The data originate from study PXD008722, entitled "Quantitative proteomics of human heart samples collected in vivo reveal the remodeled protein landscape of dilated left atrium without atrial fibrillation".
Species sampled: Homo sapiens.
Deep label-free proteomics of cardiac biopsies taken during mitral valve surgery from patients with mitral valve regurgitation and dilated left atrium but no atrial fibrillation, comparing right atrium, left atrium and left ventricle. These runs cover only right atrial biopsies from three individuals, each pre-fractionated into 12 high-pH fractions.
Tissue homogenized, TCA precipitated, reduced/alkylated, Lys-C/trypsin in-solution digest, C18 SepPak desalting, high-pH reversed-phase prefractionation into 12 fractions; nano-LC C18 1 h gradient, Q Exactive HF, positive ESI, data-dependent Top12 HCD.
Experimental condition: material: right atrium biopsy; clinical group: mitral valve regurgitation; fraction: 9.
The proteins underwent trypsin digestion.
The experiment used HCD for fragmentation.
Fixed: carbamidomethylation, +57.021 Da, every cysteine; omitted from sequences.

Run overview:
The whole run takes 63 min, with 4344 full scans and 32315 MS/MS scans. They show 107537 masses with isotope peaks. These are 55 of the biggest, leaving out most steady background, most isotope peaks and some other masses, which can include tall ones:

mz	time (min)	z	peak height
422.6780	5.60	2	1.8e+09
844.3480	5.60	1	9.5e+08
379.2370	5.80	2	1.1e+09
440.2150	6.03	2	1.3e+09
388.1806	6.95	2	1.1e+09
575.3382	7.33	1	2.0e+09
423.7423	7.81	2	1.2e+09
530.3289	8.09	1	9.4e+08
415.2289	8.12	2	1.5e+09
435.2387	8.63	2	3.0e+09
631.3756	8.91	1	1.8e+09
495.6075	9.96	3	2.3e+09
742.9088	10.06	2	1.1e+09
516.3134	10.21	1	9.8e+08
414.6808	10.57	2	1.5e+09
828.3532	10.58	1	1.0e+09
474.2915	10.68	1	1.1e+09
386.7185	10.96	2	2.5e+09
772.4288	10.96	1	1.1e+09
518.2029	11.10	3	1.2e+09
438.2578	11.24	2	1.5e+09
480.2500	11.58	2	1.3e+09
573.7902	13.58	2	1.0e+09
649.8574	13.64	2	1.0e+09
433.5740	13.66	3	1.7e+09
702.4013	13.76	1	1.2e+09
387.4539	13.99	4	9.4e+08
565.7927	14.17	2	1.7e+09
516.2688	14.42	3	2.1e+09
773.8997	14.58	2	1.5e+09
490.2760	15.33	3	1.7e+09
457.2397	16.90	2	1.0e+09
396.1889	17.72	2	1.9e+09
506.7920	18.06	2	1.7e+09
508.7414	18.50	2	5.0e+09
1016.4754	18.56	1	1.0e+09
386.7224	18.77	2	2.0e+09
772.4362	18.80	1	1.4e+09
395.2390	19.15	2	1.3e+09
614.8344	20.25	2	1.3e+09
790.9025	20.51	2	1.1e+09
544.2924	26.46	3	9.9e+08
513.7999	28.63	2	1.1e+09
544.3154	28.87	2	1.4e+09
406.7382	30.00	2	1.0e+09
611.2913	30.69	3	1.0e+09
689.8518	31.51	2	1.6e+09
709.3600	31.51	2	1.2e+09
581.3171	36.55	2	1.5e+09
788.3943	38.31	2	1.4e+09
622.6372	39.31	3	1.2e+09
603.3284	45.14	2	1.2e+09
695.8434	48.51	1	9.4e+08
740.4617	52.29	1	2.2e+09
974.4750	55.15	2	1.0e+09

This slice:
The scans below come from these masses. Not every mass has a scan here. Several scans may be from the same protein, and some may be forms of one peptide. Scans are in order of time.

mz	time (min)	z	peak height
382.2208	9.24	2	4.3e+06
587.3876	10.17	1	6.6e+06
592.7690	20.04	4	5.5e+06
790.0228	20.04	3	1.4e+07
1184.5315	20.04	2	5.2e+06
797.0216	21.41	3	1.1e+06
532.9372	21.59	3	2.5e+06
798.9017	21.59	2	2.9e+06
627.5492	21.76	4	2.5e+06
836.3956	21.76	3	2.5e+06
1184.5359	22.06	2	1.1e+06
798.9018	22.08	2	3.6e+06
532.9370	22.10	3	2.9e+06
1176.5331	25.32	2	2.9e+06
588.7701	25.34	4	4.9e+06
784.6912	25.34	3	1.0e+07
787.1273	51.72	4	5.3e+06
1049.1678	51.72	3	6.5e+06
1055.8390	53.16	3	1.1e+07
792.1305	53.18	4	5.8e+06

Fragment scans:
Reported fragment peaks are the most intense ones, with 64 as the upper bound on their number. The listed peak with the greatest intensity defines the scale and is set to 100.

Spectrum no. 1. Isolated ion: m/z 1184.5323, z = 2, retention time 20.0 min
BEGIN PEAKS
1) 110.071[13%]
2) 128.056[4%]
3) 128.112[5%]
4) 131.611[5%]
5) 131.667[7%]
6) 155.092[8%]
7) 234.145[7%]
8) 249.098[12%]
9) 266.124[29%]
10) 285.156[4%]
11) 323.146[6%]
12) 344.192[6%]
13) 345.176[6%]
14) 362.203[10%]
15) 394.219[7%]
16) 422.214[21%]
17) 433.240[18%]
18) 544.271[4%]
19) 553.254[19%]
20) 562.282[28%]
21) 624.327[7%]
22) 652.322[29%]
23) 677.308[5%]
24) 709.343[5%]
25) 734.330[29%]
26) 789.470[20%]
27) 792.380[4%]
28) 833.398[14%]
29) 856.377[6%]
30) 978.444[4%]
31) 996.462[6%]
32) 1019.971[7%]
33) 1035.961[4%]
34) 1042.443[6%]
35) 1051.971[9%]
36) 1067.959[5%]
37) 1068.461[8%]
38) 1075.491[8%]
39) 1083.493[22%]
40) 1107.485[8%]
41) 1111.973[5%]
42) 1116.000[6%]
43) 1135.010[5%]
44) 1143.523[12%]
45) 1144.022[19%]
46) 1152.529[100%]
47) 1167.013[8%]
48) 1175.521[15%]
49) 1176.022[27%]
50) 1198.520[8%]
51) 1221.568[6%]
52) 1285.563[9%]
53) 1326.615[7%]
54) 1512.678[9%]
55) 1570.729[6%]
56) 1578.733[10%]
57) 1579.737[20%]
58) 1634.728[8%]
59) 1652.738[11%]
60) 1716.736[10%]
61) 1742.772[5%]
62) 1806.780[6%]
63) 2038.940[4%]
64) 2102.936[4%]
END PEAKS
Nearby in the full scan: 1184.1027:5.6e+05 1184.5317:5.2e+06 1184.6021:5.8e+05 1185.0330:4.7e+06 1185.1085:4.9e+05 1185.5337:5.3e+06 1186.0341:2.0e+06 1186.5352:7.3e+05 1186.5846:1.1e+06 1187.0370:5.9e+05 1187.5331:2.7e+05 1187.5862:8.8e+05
Best candidate: HQGVMVGM(+15.99)GQ(+0.98)KDSYVGDEAQSK (confidence 0.95)
From: Actin, aortic smooth muscle (ACTA2, P62736) (or a close relative)
Peak assignments:
110.071: immonium H
234.145: y2
249.098: b2-NH3
266.124: b2
285.156: int. QGV
323.146: b3
344.192: y3-H2O
345.176: y3-NH3
362.203: y3
394.219: a4
422.214: b4
433.240: y4
544.271: y5-H2O
553.254: b5
562.282: y5
624.327: a6
652.322: b6
677.308: y6
709.343: b7
734.330: y7
792.380: b8-CH4SO
833.398: y8
856.377: b8
978.444: y9-H2O
996.462: y9
1019.971: y20-CH4SO^2
1042.443: b10
1051.971: y20^2
1067.959: b20^2
1068.461: b20^2 isotope
1083.493: y10
1107.485: y21-NH3^2
1116.000: y21^2
1152.529: b11-H2O
1175.521: precursor-H2O^2
1176.022: precursor-NH3^2
1198.520: y11
1221.568: b12-CH4SO
1285.563: b12
1326.615: y12
1512.678: y14
1570.729: b15-CH4SO
1634.728: b15
1652.738: y16-CH4SO
1716.736: y16
1742.772: b17-CH4SO
1806.780: b17
2038.940: y20-CH4SO
2102.936: y20

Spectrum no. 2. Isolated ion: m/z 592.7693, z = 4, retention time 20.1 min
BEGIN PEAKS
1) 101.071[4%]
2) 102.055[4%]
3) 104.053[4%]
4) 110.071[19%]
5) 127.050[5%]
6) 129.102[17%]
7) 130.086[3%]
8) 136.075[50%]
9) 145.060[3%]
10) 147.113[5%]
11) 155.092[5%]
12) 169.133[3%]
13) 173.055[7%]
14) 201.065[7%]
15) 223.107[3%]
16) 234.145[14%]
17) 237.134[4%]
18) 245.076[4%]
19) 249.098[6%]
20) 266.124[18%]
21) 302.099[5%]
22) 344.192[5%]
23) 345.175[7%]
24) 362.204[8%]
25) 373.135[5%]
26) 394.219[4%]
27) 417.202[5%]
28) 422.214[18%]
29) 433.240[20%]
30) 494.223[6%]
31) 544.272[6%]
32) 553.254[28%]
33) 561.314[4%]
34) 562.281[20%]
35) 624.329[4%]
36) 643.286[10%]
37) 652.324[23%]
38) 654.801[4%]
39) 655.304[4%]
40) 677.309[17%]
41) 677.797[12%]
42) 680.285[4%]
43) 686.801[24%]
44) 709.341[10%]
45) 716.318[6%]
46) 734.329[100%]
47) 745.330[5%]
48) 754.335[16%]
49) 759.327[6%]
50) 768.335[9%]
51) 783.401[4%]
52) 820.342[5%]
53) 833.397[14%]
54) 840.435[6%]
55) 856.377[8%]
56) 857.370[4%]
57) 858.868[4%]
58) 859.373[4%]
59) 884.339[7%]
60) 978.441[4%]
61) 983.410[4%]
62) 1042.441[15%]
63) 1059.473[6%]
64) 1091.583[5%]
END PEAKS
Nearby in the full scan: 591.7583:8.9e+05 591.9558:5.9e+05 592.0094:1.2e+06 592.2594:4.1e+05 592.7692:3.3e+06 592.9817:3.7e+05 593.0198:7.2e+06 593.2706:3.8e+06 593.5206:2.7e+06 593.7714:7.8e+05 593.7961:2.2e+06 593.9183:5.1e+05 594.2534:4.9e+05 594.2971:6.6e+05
Same neutral mass as scan 1, in a different charge state and at about the same time. Shared peaks include that scan's b10, y2, y3, y4, y5, y6, y7 and y8.
Best candidate: HQGVMVGM(+15.99)GQ(+0.98)KDSYVGDEAQSK (confidence 0.95)
From: Actin, aortic smooth muscle (ACTA2, P62736) (or a close relative)
Peak assignments:
101.071: immonium Q
102.055: immonium E
104.053: immonium M
110.071: immonium H
129.102: y1-H2O
130.086: y1-NH3
136.075: immonium Y
145.060: int. GD-CO
147.113: y1
173.055: int. GD
234.145: y2
245.076: int. DE
249.098: b2-NH3
266.124: b2
302.099: int. GDE
344.192: y3-H2O
345.175: y3-NH3
362.204: y3
373.135: int. GDEA
394.219: a4
417.202: y8^2
422.214: b4
433.240: y4
494.223: int. KDSY
544.272: y5-H2O
553.254: b5
562.281: y5
624.329: a6
643.286: b12^2
652.324: b6
654.801: y12-H2O^2
655.304: y12-NH3^2
677.309: y6
677.797: b13-H2O^2
686.801: b13^2
709.341: b7
716.318: y7-H2O
734.329: y7
759.327: b14-H2O^2
768.335: b14^2
833.397: y8
856.377: b8
858.868: y16^2
859.373: y16^2 isotope
978.441: b10-CH4SO
1042.441: b10

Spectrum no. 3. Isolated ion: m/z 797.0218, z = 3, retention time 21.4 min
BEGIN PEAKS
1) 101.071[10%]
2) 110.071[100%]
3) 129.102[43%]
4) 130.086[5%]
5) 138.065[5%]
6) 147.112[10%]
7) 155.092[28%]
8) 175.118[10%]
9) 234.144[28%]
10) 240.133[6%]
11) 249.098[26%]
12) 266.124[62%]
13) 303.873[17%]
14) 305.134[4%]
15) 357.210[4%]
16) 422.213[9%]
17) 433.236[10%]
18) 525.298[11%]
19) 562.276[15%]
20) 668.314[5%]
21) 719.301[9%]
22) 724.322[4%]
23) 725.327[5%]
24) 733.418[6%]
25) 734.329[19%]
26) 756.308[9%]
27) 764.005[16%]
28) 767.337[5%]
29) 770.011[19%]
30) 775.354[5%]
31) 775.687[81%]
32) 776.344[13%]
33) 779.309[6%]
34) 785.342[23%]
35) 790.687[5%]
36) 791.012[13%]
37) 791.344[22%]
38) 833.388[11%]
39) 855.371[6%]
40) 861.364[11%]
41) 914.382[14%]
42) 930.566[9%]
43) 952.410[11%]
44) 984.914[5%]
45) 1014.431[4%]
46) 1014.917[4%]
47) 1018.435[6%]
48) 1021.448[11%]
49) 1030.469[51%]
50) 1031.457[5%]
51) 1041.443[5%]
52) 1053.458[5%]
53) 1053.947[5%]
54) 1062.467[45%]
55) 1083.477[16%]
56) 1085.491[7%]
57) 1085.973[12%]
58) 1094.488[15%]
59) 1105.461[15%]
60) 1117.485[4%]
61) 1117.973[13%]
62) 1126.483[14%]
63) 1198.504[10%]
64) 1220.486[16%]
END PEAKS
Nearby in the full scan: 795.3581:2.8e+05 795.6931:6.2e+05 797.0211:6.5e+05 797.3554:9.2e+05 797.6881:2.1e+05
Compared with scan 1, this peptide measures about 20.99 Da heavier. Recurring here: scan 1's b2, b4, y2, y4, y5, y7, y8 and y10. Moved by the same mass, divided by the ion's charge: scan 1's y20^2 to 1062.467, y21^2 to 1126.483.
Best candidate: HQGVM(+15.99)VGMGQKDSYVGDEAQSK with a sodium ion in place of a proton (+21.982 Da) (unlocalised) (confidence 0.90)
From: Actin, aortic smooth muscle (ACTA2, P62736) (or a close relative)
Peak assignments:
101.071: immonium Q
110.071: immonium H
129.102: y1-H2O
130.086: y1-NH3
147.112: y1
234.144: y2
249.098: b2-NH3
266.124: b2
305.134: b3-H2O
422.213: b4
433.236: y4
562.276: y5
668.314: b6
725.327: b7
734.329: y7
767.337: y14^2
775.687: precursor-CH4SO^3
791.012: precursor-H2O^3
791.344: precursor-NH3^3
833.388: y8
861.364: y16^2
914.382: b17^2
1014.431: b19^2
1030.469: y20-CH4SO^2
1041.443: b10
1053.458: y20-H2O^2
1053.947: y20-NH3^2
1062.467: y20^2
1083.477: y10
1094.488: y21-CH4SO^2
1117.485: y21-H2O^2
1117.973: y21-NH3^2
1126.483: y21^2
1220.486: y11

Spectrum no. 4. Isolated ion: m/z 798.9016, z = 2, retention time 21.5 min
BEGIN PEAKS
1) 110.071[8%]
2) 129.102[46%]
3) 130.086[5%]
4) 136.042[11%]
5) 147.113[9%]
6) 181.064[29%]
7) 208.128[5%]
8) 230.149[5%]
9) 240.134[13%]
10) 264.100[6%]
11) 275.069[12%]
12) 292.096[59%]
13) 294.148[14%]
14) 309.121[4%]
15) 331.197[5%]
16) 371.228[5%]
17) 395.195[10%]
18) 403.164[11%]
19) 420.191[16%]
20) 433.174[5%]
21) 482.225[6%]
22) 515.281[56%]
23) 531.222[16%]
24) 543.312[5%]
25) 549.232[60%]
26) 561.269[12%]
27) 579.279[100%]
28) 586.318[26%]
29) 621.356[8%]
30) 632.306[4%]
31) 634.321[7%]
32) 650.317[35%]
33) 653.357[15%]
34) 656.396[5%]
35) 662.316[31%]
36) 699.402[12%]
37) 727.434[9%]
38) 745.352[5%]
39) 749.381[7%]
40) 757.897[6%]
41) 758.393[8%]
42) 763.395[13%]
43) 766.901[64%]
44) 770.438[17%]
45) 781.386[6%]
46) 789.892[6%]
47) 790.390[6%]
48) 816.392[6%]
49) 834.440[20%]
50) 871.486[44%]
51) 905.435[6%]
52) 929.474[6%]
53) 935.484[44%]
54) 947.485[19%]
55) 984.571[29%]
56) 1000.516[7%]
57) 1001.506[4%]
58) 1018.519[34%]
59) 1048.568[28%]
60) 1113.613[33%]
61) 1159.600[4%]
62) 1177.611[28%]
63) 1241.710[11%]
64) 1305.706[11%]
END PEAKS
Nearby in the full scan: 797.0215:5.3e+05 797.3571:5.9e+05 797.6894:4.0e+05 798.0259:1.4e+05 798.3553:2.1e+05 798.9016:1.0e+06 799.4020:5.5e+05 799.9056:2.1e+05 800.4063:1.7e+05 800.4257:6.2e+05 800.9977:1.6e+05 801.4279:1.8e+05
Best candidate: M(+31.99)QKEITALAPSTM(+15.99)K (confidence 0.85)
From: Actin, aortic smooth muscle (ACTA2, P62736) (or a close relative)
Peak assignments:
129.102: y1-H2O
130.086: y1-NH3
136.042: a1
147.113: y1
230.149: y2-CH4SO
264.100: a2
275.069: b2-NH3
292.096: b2
294.148: y2
331.197: y3-CH4SO
371.228: int. KEI
395.195: y3
403.164: b3-NH3
420.191: b3
433.174: int. PSTM(+15.99)
482.225: y4
515.281: y5-CH4SO
531.222: b4-H2O
549.232: b4
561.269: y5-H2O
579.279: y5
586.318: y6-CH4SO
621.356: y12-CH4SO^2
632.306: y6-H2O
634.321: a5
650.317: y6
653.357: y12^2
662.316: b5
699.402: y7-CH4SO
745.352: b6-H2O
763.395: y7
766.901: precursor-CH4SO^2
770.438: y8-CH4SO
789.892: precursor-H2O^2
790.390: precursor-NH3^2
816.392: b7-H2O
834.440: y8
871.486: y9-CH4SO
929.474: b8-H2O
935.484: y9
947.485: b8
984.571: y10-CH4SO
1000.516: b9-H2O
1018.519: b9
1048.568: y10
1113.613: y11-CH4SO
1159.600: y11-H2O
1177.611: y11
1241.710: y12-CH4SO
1305.706: y12

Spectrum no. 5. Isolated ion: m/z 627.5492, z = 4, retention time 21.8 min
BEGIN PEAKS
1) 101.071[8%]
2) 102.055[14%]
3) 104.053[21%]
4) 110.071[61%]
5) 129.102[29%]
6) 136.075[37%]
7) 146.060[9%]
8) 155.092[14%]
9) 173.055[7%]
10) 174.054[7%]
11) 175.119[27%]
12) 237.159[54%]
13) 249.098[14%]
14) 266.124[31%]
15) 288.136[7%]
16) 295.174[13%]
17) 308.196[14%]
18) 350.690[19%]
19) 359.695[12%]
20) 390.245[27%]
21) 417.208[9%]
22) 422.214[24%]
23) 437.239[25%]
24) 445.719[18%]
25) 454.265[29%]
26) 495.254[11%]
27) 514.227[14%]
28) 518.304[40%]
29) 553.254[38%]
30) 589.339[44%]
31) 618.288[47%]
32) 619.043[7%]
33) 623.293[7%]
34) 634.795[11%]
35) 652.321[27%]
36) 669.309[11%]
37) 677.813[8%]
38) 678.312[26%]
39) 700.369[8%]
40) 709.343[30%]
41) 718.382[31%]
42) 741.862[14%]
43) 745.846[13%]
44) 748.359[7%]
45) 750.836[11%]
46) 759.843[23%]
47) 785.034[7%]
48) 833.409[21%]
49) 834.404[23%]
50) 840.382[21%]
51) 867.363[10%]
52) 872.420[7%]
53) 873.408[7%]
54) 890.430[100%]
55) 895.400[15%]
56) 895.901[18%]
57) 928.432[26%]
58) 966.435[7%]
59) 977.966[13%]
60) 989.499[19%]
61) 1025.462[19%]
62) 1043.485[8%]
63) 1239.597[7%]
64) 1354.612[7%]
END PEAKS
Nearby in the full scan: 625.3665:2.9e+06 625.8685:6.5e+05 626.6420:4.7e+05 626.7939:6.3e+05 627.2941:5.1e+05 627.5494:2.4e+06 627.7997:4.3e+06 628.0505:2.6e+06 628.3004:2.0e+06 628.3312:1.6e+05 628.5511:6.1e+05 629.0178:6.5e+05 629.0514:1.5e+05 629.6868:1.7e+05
Against scan 1, this peptide measures about 139.12 Da heavier. The peaks in common include scan 1's b2, b4, b5, b6 and b7.
Best candidate: HQGVMVGMGQKDSYVGDEAQSKR (confidence 0.99)
From: Actin, aortic smooth muscle (ACTA2, P62736) (or a close relative)
Peak assignments:
101.071: immonium Q
102.055: immonium E
104.053: immonium M
110.071: immonium H
136.075: immonium Y
173.055: int. GD
175.119: y1
249.098: b2-NH3
266.124: b2
288.136: int. GVM
295.174: y5^2
350.690: y6-H2O^2
359.695: y6^2
390.245: y3
417.208: y7^2
422.214: b4
445.719: y8^2
495.254: y9^2
518.304: y4
553.254: b5
589.339: y5
623.293: precursor-NH3^4
634.795: b12^2
652.321: b6
669.309: b13-H2O^2
677.813: y12^2
678.312: b13^2
700.369: y6-H2O
709.343: b7
718.382: y6
741.862: y13^2
750.836: b14-H2O^2
759.843: b14^2
833.409: y7
834.404: y15^2
840.382: b8
872.420: y8-H2O
873.408: y8-NH3
890.430: y8
895.400: b17^2
895.901: b17^2 isotope
928.432: y17^2
977.966: y18^2
989.499: y9
1025.462: b10
1043.485: y19^2
1239.597: y11
1354.612: y12

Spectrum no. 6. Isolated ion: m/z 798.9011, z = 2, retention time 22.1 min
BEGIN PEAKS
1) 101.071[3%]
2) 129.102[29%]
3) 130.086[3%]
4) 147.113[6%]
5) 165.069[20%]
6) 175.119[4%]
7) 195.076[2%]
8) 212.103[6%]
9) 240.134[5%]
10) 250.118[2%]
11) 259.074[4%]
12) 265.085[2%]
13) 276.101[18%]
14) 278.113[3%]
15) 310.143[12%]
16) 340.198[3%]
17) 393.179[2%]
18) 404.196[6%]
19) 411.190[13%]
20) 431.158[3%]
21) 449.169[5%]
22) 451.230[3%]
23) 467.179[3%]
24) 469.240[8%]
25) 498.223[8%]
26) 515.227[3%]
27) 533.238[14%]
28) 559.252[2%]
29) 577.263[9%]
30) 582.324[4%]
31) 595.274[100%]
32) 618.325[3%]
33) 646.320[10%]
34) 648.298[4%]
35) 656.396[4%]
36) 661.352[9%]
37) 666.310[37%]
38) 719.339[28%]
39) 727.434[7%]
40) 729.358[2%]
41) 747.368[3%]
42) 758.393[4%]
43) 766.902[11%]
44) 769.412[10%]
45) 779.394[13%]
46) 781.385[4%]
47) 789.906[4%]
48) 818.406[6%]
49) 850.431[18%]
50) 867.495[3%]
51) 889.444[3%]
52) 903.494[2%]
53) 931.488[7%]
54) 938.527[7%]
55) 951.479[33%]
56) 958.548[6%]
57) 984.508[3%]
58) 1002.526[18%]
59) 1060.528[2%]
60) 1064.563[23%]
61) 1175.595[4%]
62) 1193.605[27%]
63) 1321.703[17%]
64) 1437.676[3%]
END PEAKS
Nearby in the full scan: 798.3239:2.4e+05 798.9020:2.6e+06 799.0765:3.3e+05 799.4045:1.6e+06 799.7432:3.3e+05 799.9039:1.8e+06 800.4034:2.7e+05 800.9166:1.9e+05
Best candidate: M(+15.99)QKEITALAPSTM(+31.99)K (confidence 0.90)
From: Actin, aortic smooth muscle (ACTA2, P62736) (or a close relative)
Peak assignments:
101.071: immonium Q
129.102: y1-H2O
130.086: y1-NH3
147.113: y1
212.103: b2-CH4SO
259.074: b2-NH3
265.085: int. TM(+31.99)
276.101: b2
310.143: y2
340.198: b3-CH4SO
393.179: y3-H2O
404.196: b3
411.190: y3
449.169: int. PSTM(+31.99)
469.240: b4-CH4SO
498.223: y4
515.227: b4-H2O
533.238: b4
577.263: y5-H2O
582.324: b5-CH4SO
595.274: y5
618.325: a5
646.320: b5
648.298: y6-H2O
661.352: y12^2
666.310: y6
729.358: b6-H2O
747.368: b6
766.902: precursor-CH4SO^2
779.394: y7
818.406: b7
850.431: y8
867.495: b8-CH4SO
903.494: a8
931.488: b8
938.527: b9-CH4SO
951.479: y9
984.508: b9-H2O
1002.526: b9
1064.563: y10
1175.595: y11-H2O
1193.605: y11
1321.703: y12

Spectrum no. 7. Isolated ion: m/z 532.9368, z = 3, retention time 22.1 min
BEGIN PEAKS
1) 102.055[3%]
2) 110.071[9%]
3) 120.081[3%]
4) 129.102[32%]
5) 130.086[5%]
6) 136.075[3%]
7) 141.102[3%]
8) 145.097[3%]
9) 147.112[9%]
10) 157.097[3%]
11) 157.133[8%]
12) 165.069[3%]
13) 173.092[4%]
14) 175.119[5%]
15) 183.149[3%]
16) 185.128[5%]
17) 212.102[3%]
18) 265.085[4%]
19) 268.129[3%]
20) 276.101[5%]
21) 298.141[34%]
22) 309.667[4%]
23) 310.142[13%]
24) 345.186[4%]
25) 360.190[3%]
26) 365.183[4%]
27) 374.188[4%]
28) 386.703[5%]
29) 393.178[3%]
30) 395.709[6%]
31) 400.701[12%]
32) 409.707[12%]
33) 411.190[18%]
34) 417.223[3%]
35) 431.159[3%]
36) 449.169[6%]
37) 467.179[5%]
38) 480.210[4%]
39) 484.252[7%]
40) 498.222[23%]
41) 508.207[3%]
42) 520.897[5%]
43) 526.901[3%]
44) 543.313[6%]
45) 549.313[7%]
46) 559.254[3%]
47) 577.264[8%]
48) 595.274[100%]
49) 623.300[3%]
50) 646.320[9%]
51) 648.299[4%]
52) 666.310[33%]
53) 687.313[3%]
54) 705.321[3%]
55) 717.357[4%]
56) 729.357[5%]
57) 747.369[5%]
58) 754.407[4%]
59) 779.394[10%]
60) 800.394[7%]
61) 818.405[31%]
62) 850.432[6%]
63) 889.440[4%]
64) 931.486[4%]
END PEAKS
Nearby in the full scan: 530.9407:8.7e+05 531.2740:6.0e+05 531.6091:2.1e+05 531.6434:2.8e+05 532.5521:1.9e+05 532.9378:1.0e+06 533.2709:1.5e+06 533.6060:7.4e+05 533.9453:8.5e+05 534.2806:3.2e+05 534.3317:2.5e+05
Same neutral mass as scan 6, at another charge and at about the same time. Recurring here: that scan's y1, y2, y3, y4, y5, y6, y7 and y8.
Best candidate: M(+15.99)QKEITALAPSTM(+31.99)K (confidence 0.90)
From: Actin, aortic smooth muscle (ACTA2, P62736) (or a close relative)
Peak assignments:
102.055: immonium E
129.102: y1-H2O
130.086: y1-NH3
145.097: int. TA-CO
147.112: y1
157.133: int. AL-CO
173.092: int. TA
185.128: int. AL
212.102: b2-CH4SO
265.085: int. TM(+31.99)
276.101: b2
298.141: y5^2
310.142: y2
365.183: b6-H2O^2
374.188: b6^2
393.178: y3-H2O
400.701: b7-H2O^2
409.707: b7^2
411.190: y3
449.169: int. PSTM(+31.99)
480.210: y4-H2O
498.222: y4
577.264: y5-H2O
595.274: y5
646.320: b5
648.299: y6-H2O
666.310: y6
729.357: b6-H2O
747.369: b6
754.407: b7-CH4SO
779.394: y7
800.394: b7-H2O
818.405: b7
850.432: y8
931.486: b8

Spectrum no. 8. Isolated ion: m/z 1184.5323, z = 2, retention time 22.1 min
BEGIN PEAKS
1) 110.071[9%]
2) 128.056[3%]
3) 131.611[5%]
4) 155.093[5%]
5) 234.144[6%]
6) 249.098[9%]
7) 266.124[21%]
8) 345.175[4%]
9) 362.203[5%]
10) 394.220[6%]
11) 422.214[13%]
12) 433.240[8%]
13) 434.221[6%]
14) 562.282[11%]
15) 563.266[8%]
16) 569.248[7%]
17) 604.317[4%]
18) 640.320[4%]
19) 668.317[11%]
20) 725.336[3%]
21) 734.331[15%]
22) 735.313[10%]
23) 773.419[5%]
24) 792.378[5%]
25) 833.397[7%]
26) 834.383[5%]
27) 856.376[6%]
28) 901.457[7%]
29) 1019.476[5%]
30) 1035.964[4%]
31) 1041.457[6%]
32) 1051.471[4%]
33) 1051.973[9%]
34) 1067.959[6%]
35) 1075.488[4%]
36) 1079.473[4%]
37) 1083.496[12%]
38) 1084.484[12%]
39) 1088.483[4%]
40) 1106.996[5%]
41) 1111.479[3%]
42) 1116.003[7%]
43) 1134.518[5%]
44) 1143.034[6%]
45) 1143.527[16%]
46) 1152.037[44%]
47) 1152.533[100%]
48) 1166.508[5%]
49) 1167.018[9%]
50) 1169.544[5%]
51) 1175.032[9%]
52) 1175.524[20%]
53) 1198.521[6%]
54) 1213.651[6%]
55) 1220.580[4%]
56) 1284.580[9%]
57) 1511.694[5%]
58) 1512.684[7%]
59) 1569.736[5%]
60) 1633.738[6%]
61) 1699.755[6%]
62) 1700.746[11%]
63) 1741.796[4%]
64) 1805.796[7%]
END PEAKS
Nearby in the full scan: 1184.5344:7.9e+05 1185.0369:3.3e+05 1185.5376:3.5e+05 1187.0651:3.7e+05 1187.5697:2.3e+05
Best candidate: HQGVM(+15.99)VGMGQKDSYVGDEAQSK picked at isotope +1 (confidence 0.35); or HQGVM(+15.99)VGMGQKDSYVGDEAQ(+0.98)SK (confidence 0.35)
The extra dalton could be deamidation or an isotope peak.
From: Actin, aortic smooth muscle (ACTA2, P62736) (or a close relative), if the peptide is right
Peak assignments (top candidate):
110.071: immonium H
234.144: y2
249.098: b2-NH3
266.124: b2
345.175: y3-NH3
362.203: y3
394.220: a4
422.214: b4
433.240: y4
562.282: y5
569.248: b5
604.317: b6-CH4SO
640.320: a6
668.317: b6
725.336: b7
734.331: y7
792.378: b8-CH4SO
833.397: y8
856.376: b8
1019.476: y20-CH4SO^2
1041.457: b10
1051.471: y20^2
1051.973: y20^2 isotope
1083.496: y10
1106.996: y21-NH3^2
1152.037: precursor-CH4SO^2
1152.533: b11-NH3
1169.544: b11
1175.032: precursor-H2O^2
1175.524: precursor-NH3^2
1198.521: y11
1220.580: b12-CH4SO
1284.580: b12
1511.694: y14
1569.736: b15-CH4SO
1633.738: b15
1699.755: y16
1700.746: y16 isotope
1741.796: b17-CH4SO
1805.796: b17

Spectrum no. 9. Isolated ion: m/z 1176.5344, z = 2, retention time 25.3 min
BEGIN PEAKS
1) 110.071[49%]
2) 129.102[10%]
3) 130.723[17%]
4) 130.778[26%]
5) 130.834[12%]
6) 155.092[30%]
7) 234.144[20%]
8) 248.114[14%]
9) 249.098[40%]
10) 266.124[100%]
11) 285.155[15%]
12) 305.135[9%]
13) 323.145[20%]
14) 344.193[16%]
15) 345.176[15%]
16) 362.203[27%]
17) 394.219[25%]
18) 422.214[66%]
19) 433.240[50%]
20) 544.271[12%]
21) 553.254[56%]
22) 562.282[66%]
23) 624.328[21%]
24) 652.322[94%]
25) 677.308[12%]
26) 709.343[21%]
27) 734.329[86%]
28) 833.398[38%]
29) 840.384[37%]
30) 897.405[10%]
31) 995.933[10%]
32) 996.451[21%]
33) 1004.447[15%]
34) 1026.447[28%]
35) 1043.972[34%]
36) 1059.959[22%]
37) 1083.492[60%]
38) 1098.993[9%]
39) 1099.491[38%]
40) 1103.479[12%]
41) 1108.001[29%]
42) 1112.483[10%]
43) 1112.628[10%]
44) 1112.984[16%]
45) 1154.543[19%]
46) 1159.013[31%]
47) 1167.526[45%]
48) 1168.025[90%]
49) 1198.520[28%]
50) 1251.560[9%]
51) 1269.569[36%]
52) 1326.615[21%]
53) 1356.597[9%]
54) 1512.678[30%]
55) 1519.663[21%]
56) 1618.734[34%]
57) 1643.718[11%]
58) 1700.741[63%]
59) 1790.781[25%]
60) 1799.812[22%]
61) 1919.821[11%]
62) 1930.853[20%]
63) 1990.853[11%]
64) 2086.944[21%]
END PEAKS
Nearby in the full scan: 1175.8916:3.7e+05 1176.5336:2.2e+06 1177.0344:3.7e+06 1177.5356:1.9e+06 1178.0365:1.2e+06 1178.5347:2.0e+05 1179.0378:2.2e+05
Relative to scan 2, this peptide measures about 15.99 Da lighter. The peaks in common include scan 2's b7, y2, y3, y4, y5, y6, y7 and y8. Shifted by that mass: scan 2's b8 to 840.384, b10 to 1026.447.
Best candidate: HQGVMVGMGQ(+0.98)KDSYVGDEAQSK (confidence 0.99)
From: Actin, aortic smooth muscle (ACTA2, P62736) (or a close relative)
Peak assignments:
110.071: immonium H
129.102: y1-H2O
234.144: y2
248.114: b2-H2O
249.098: b2-NH3
266.124: b2
285.155: int. QGV
305.135: b3-H2O
323.145: b3
344.193: y3-H2O
345.176: y3-NH3
362.203: y3
394.219: a4
422.214: b4
433.240: y4
544.271: y5-H2O
553.254: b5
562.282: y5
624.328: a6
652.322: b6
677.308: y6
709.343: b7
734.329: y7
833.398: y8
840.384: b8
897.405: b9
995.933: b19^2
1026.447: b10
1043.972: y20^2
1059.959: b20^2
1083.492: y10
1098.993: y21-H2O^2
1099.491: y21-NH3^2
1103.479: b21^2
1108.001: y21^2
1154.543: b11
1167.526: precursor-H2O^2
1168.025: precursor-NH3^2
1198.520: y11
1251.560: b12-H2O
1269.569: b12
1326.615: y12
1356.597: b13
1512.678: y14
1519.663: b14
1618.734: b15
1643.718: y15
1700.741: y16
1790.781: b17
1799.812: y17
1919.821: b18
1930.853: y18
1990.853: b19
2086.944: y20

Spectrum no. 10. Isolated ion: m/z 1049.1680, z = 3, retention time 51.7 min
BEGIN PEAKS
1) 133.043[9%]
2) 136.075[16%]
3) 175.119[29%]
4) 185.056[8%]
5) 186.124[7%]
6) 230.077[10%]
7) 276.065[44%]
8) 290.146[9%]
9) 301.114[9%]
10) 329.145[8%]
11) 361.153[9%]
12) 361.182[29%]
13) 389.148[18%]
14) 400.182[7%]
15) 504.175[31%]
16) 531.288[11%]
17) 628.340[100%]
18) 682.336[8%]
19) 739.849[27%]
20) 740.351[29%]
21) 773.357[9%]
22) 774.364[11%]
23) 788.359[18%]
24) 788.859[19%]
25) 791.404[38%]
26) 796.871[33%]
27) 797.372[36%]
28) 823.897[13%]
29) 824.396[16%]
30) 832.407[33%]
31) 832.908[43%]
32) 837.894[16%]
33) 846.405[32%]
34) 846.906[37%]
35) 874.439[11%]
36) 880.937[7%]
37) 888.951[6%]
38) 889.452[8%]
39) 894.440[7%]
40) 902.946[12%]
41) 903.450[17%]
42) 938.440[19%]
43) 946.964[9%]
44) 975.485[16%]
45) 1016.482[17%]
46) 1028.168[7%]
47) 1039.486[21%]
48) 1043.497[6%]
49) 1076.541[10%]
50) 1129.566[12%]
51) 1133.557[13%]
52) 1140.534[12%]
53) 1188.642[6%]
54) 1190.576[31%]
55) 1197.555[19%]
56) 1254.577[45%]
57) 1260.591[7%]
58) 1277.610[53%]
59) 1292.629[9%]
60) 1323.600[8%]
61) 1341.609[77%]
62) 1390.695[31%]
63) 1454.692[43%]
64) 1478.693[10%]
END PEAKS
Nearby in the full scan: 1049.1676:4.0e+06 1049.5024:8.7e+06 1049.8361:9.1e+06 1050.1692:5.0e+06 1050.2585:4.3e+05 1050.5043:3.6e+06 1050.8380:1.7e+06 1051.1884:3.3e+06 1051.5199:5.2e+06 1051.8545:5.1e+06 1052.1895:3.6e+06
Best candidate: CDIDIRKDLYAN(+0.98)NVLSGGTTM(+15.99)YPGIADR (confidence 0.99)
From: Actin, aortic smooth muscle (ACTA2, P62736) (or a close relative)
Peak assignments:
133.043: a1
136.075: immonium Y
175.119: y1
230.077: int. N(+0.98)N
276.065: b2
290.146: y2
301.114: int. AN(+0.98)N
329.145: int. N(+0.98)NV
361.153: a3
361.182: y3
389.148: b3
400.182: int. AN(+0.98)NV
504.175: b4
531.288: y5
628.340: y6
682.336: b11^2
739.849: b12^2
740.351: b12^2 isotope
773.357: b6
788.359: b13-NH3^2
788.859: b13-NH3^2 isotope
791.404: y7
796.871: b13^2
797.372: b13^2 isotope
837.894: b14-NH3^2
846.405: b14^2
846.906: b14^2 isotope
874.439: y8-CH4SO
894.440: b15-NH3^2
902.946: b15^2
903.450: b15^2 isotope
938.440: y8
975.485: y9-CH4SO
1016.482: b8
1039.486: y9
1043.497: precursor-NH3^3
1076.541: y10-CH4SO
1129.566: b9
1133.557: y11-CH4SO
1140.534: y10
1190.576: y12-CH4SO
1197.555: y11
1254.577: y12
1277.610: y13-CH4SO
1292.629: b10
1323.600: y13-H2O
1341.609: y13
1390.695: y14-CH4SO
1454.692: y14
1478.693: b12

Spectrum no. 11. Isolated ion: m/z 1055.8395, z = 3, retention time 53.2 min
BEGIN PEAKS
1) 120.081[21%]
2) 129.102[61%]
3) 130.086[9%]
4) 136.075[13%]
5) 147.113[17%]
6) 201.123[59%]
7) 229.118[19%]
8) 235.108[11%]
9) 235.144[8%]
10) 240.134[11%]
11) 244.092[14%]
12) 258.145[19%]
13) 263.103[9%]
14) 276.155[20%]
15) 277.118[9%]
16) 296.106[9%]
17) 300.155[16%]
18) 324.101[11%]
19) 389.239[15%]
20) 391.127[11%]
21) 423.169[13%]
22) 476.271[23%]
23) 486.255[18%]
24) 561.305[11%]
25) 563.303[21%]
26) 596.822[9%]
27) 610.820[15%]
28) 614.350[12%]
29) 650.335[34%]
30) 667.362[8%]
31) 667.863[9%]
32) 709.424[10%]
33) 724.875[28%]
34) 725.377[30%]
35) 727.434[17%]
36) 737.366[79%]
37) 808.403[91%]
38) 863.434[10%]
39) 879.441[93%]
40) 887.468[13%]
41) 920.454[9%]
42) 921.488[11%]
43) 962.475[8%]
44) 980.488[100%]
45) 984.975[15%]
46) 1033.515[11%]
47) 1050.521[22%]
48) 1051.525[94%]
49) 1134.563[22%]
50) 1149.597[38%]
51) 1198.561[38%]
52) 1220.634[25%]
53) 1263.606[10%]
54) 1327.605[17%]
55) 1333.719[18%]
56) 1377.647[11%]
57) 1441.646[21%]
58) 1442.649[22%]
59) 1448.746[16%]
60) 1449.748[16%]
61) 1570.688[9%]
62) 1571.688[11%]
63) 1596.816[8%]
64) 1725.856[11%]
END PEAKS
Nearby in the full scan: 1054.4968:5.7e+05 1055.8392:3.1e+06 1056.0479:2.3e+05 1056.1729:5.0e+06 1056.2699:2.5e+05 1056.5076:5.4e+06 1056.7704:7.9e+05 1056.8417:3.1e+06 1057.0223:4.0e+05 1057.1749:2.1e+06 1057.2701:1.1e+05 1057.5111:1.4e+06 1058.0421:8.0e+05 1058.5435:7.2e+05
Best candidate: DIKEKLCYVALDFENEM(+15.99)ATAASSSSLEK (confidence 0.99)
From: Actin, aortic smooth muscle (ACTA2, P62736) (or a close relative)
Peak assignments:
120.081: immonium F
129.102: y1-H2O
130.086: y1-NH3
136.075: immonium Y
147.113: y1
201.123: a2
229.118: b2
235.108: int. DF-CO
244.092: int. EN
258.145: y2-H2O
263.103: int. DF
276.155: y2
277.118: int. FE
296.106: int. CY-CO
300.155: int. ALD
324.101: int. CY
389.239: y3
391.127: int. NEM(+15.99)
423.169: int. CYV
476.271: y4
486.255: b4
563.303: y5
610.820: b10^2
614.350: b5
650.335: y6
667.362: b11^2
667.863: b11^2 isotope
709.424: b6-H2O
724.875: b12^2
725.377: b12^2 isotope
727.434: b6
737.366: y7
808.403: y8
879.441: y9
887.468: b7
962.475: y10-H2O
980.488: y10
1050.521: b8
1051.525: y11
1134.563: y12-CH4SO
1149.597: b9
1198.561: y12
1220.634: b10
1263.606: y13-CH4SO
1327.605: y13
1333.719: b11
1377.647: y14-CH4SO
1441.646: y14
1442.649: y14 isotope
1448.746: b12
1449.748: b12 isotope
1570.688: y15
1571.688: y15 isotope

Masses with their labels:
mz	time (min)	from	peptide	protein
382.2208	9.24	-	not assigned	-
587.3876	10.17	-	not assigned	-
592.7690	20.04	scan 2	HQGVMVGM(+15.99)GQ(+0.98)KDSYVGDEAQSK	ACTA2 (or a close relative)
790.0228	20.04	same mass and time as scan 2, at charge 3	HQGVMVGM(+15.99)GQ(+0.98)KDSYVGDEAQSK	ACTA2 (or a close relative)
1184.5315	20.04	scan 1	HQGVMVGM(+15.99)GQ(+0.98)KDSYVGDEAQSK	ACTA2 (or a close relative)
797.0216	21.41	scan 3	HQGVM(+15.99)VGMGQKDSYVGDEAQSK and a sodium ion in place of a proton (+21.982 Da), position not fixed by the fragments	ACTA2 (or a close relative)
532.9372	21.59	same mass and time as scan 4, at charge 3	M(+31.99)QKEITALAPSTM(+15.99)K	ACTA2 (or a close relative)
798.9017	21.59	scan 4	M(+31.99)QKEITALAPSTM(+15.99)K	ACTA2 (or a close relative)
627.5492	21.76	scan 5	HQGVMVGMGQKDSYVGDEAQSKR	ACTA2 (or a close relative)
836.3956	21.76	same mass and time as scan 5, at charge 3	HQGVMVGMGQKDSYVGDEAQSKR	ACTA2 (or a close relative)
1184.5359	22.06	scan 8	HQGVM(+15.99)VGMGQKDSYVGDEAQSK picked at isotope +1 (only a guess)	ACTA2 (or a close relative), if the peptide is right
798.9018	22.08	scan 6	M(+15.99)QKEITALAPSTM(+31.99)K	ACTA2 (or a close relative)
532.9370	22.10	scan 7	M(+15.99)QKEITALAPSTM(+31.99)K	ACTA2 (or a close relative)
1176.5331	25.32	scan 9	HQGVMVGMGQ(+0.98)KDSYVGDEAQSK	ACTA2 (or a close relative)
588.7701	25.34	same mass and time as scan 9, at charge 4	HQGVMVGMGQ(+0.98)KDSYVGDEAQSK	ACTA2 (or a close relative)
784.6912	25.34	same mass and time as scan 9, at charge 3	HQGVMVGMGQ(+0.98)KDSYVGDEAQSK	ACTA2 (or a close relative)
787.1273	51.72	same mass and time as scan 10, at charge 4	CDIDIRKDLYAN(+0.98)NVLSGGTTM(+15.99)YPGIADR	ACTA2 (or a close relative)
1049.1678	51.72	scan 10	CDIDIRKDLYAN(+0.98)NVLSGGTTM(+15.99)YPGIADR	ACTA2 (or a close relative)
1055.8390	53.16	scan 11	DIKEKLCYVALDFENEM(+15.99)ATAASSSSLEK	ACTA2 (or a close relative)
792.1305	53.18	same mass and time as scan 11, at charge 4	DIKEKLCYVALDFENEM(+15.99)ATAASSSSLEK	ACTA2 (or a close relative)

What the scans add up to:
- Scans 1, 2, 3, 4, 5, 6, 7, 9, 10 and 11: 5 peptides of Actin, aortic smooth muscle (ACTA2, P62736). These scans cover residues 42-64, 213-240 and 287-328 of its 377 residues. Each could also come from a close relative. Scan 8 may belong here too.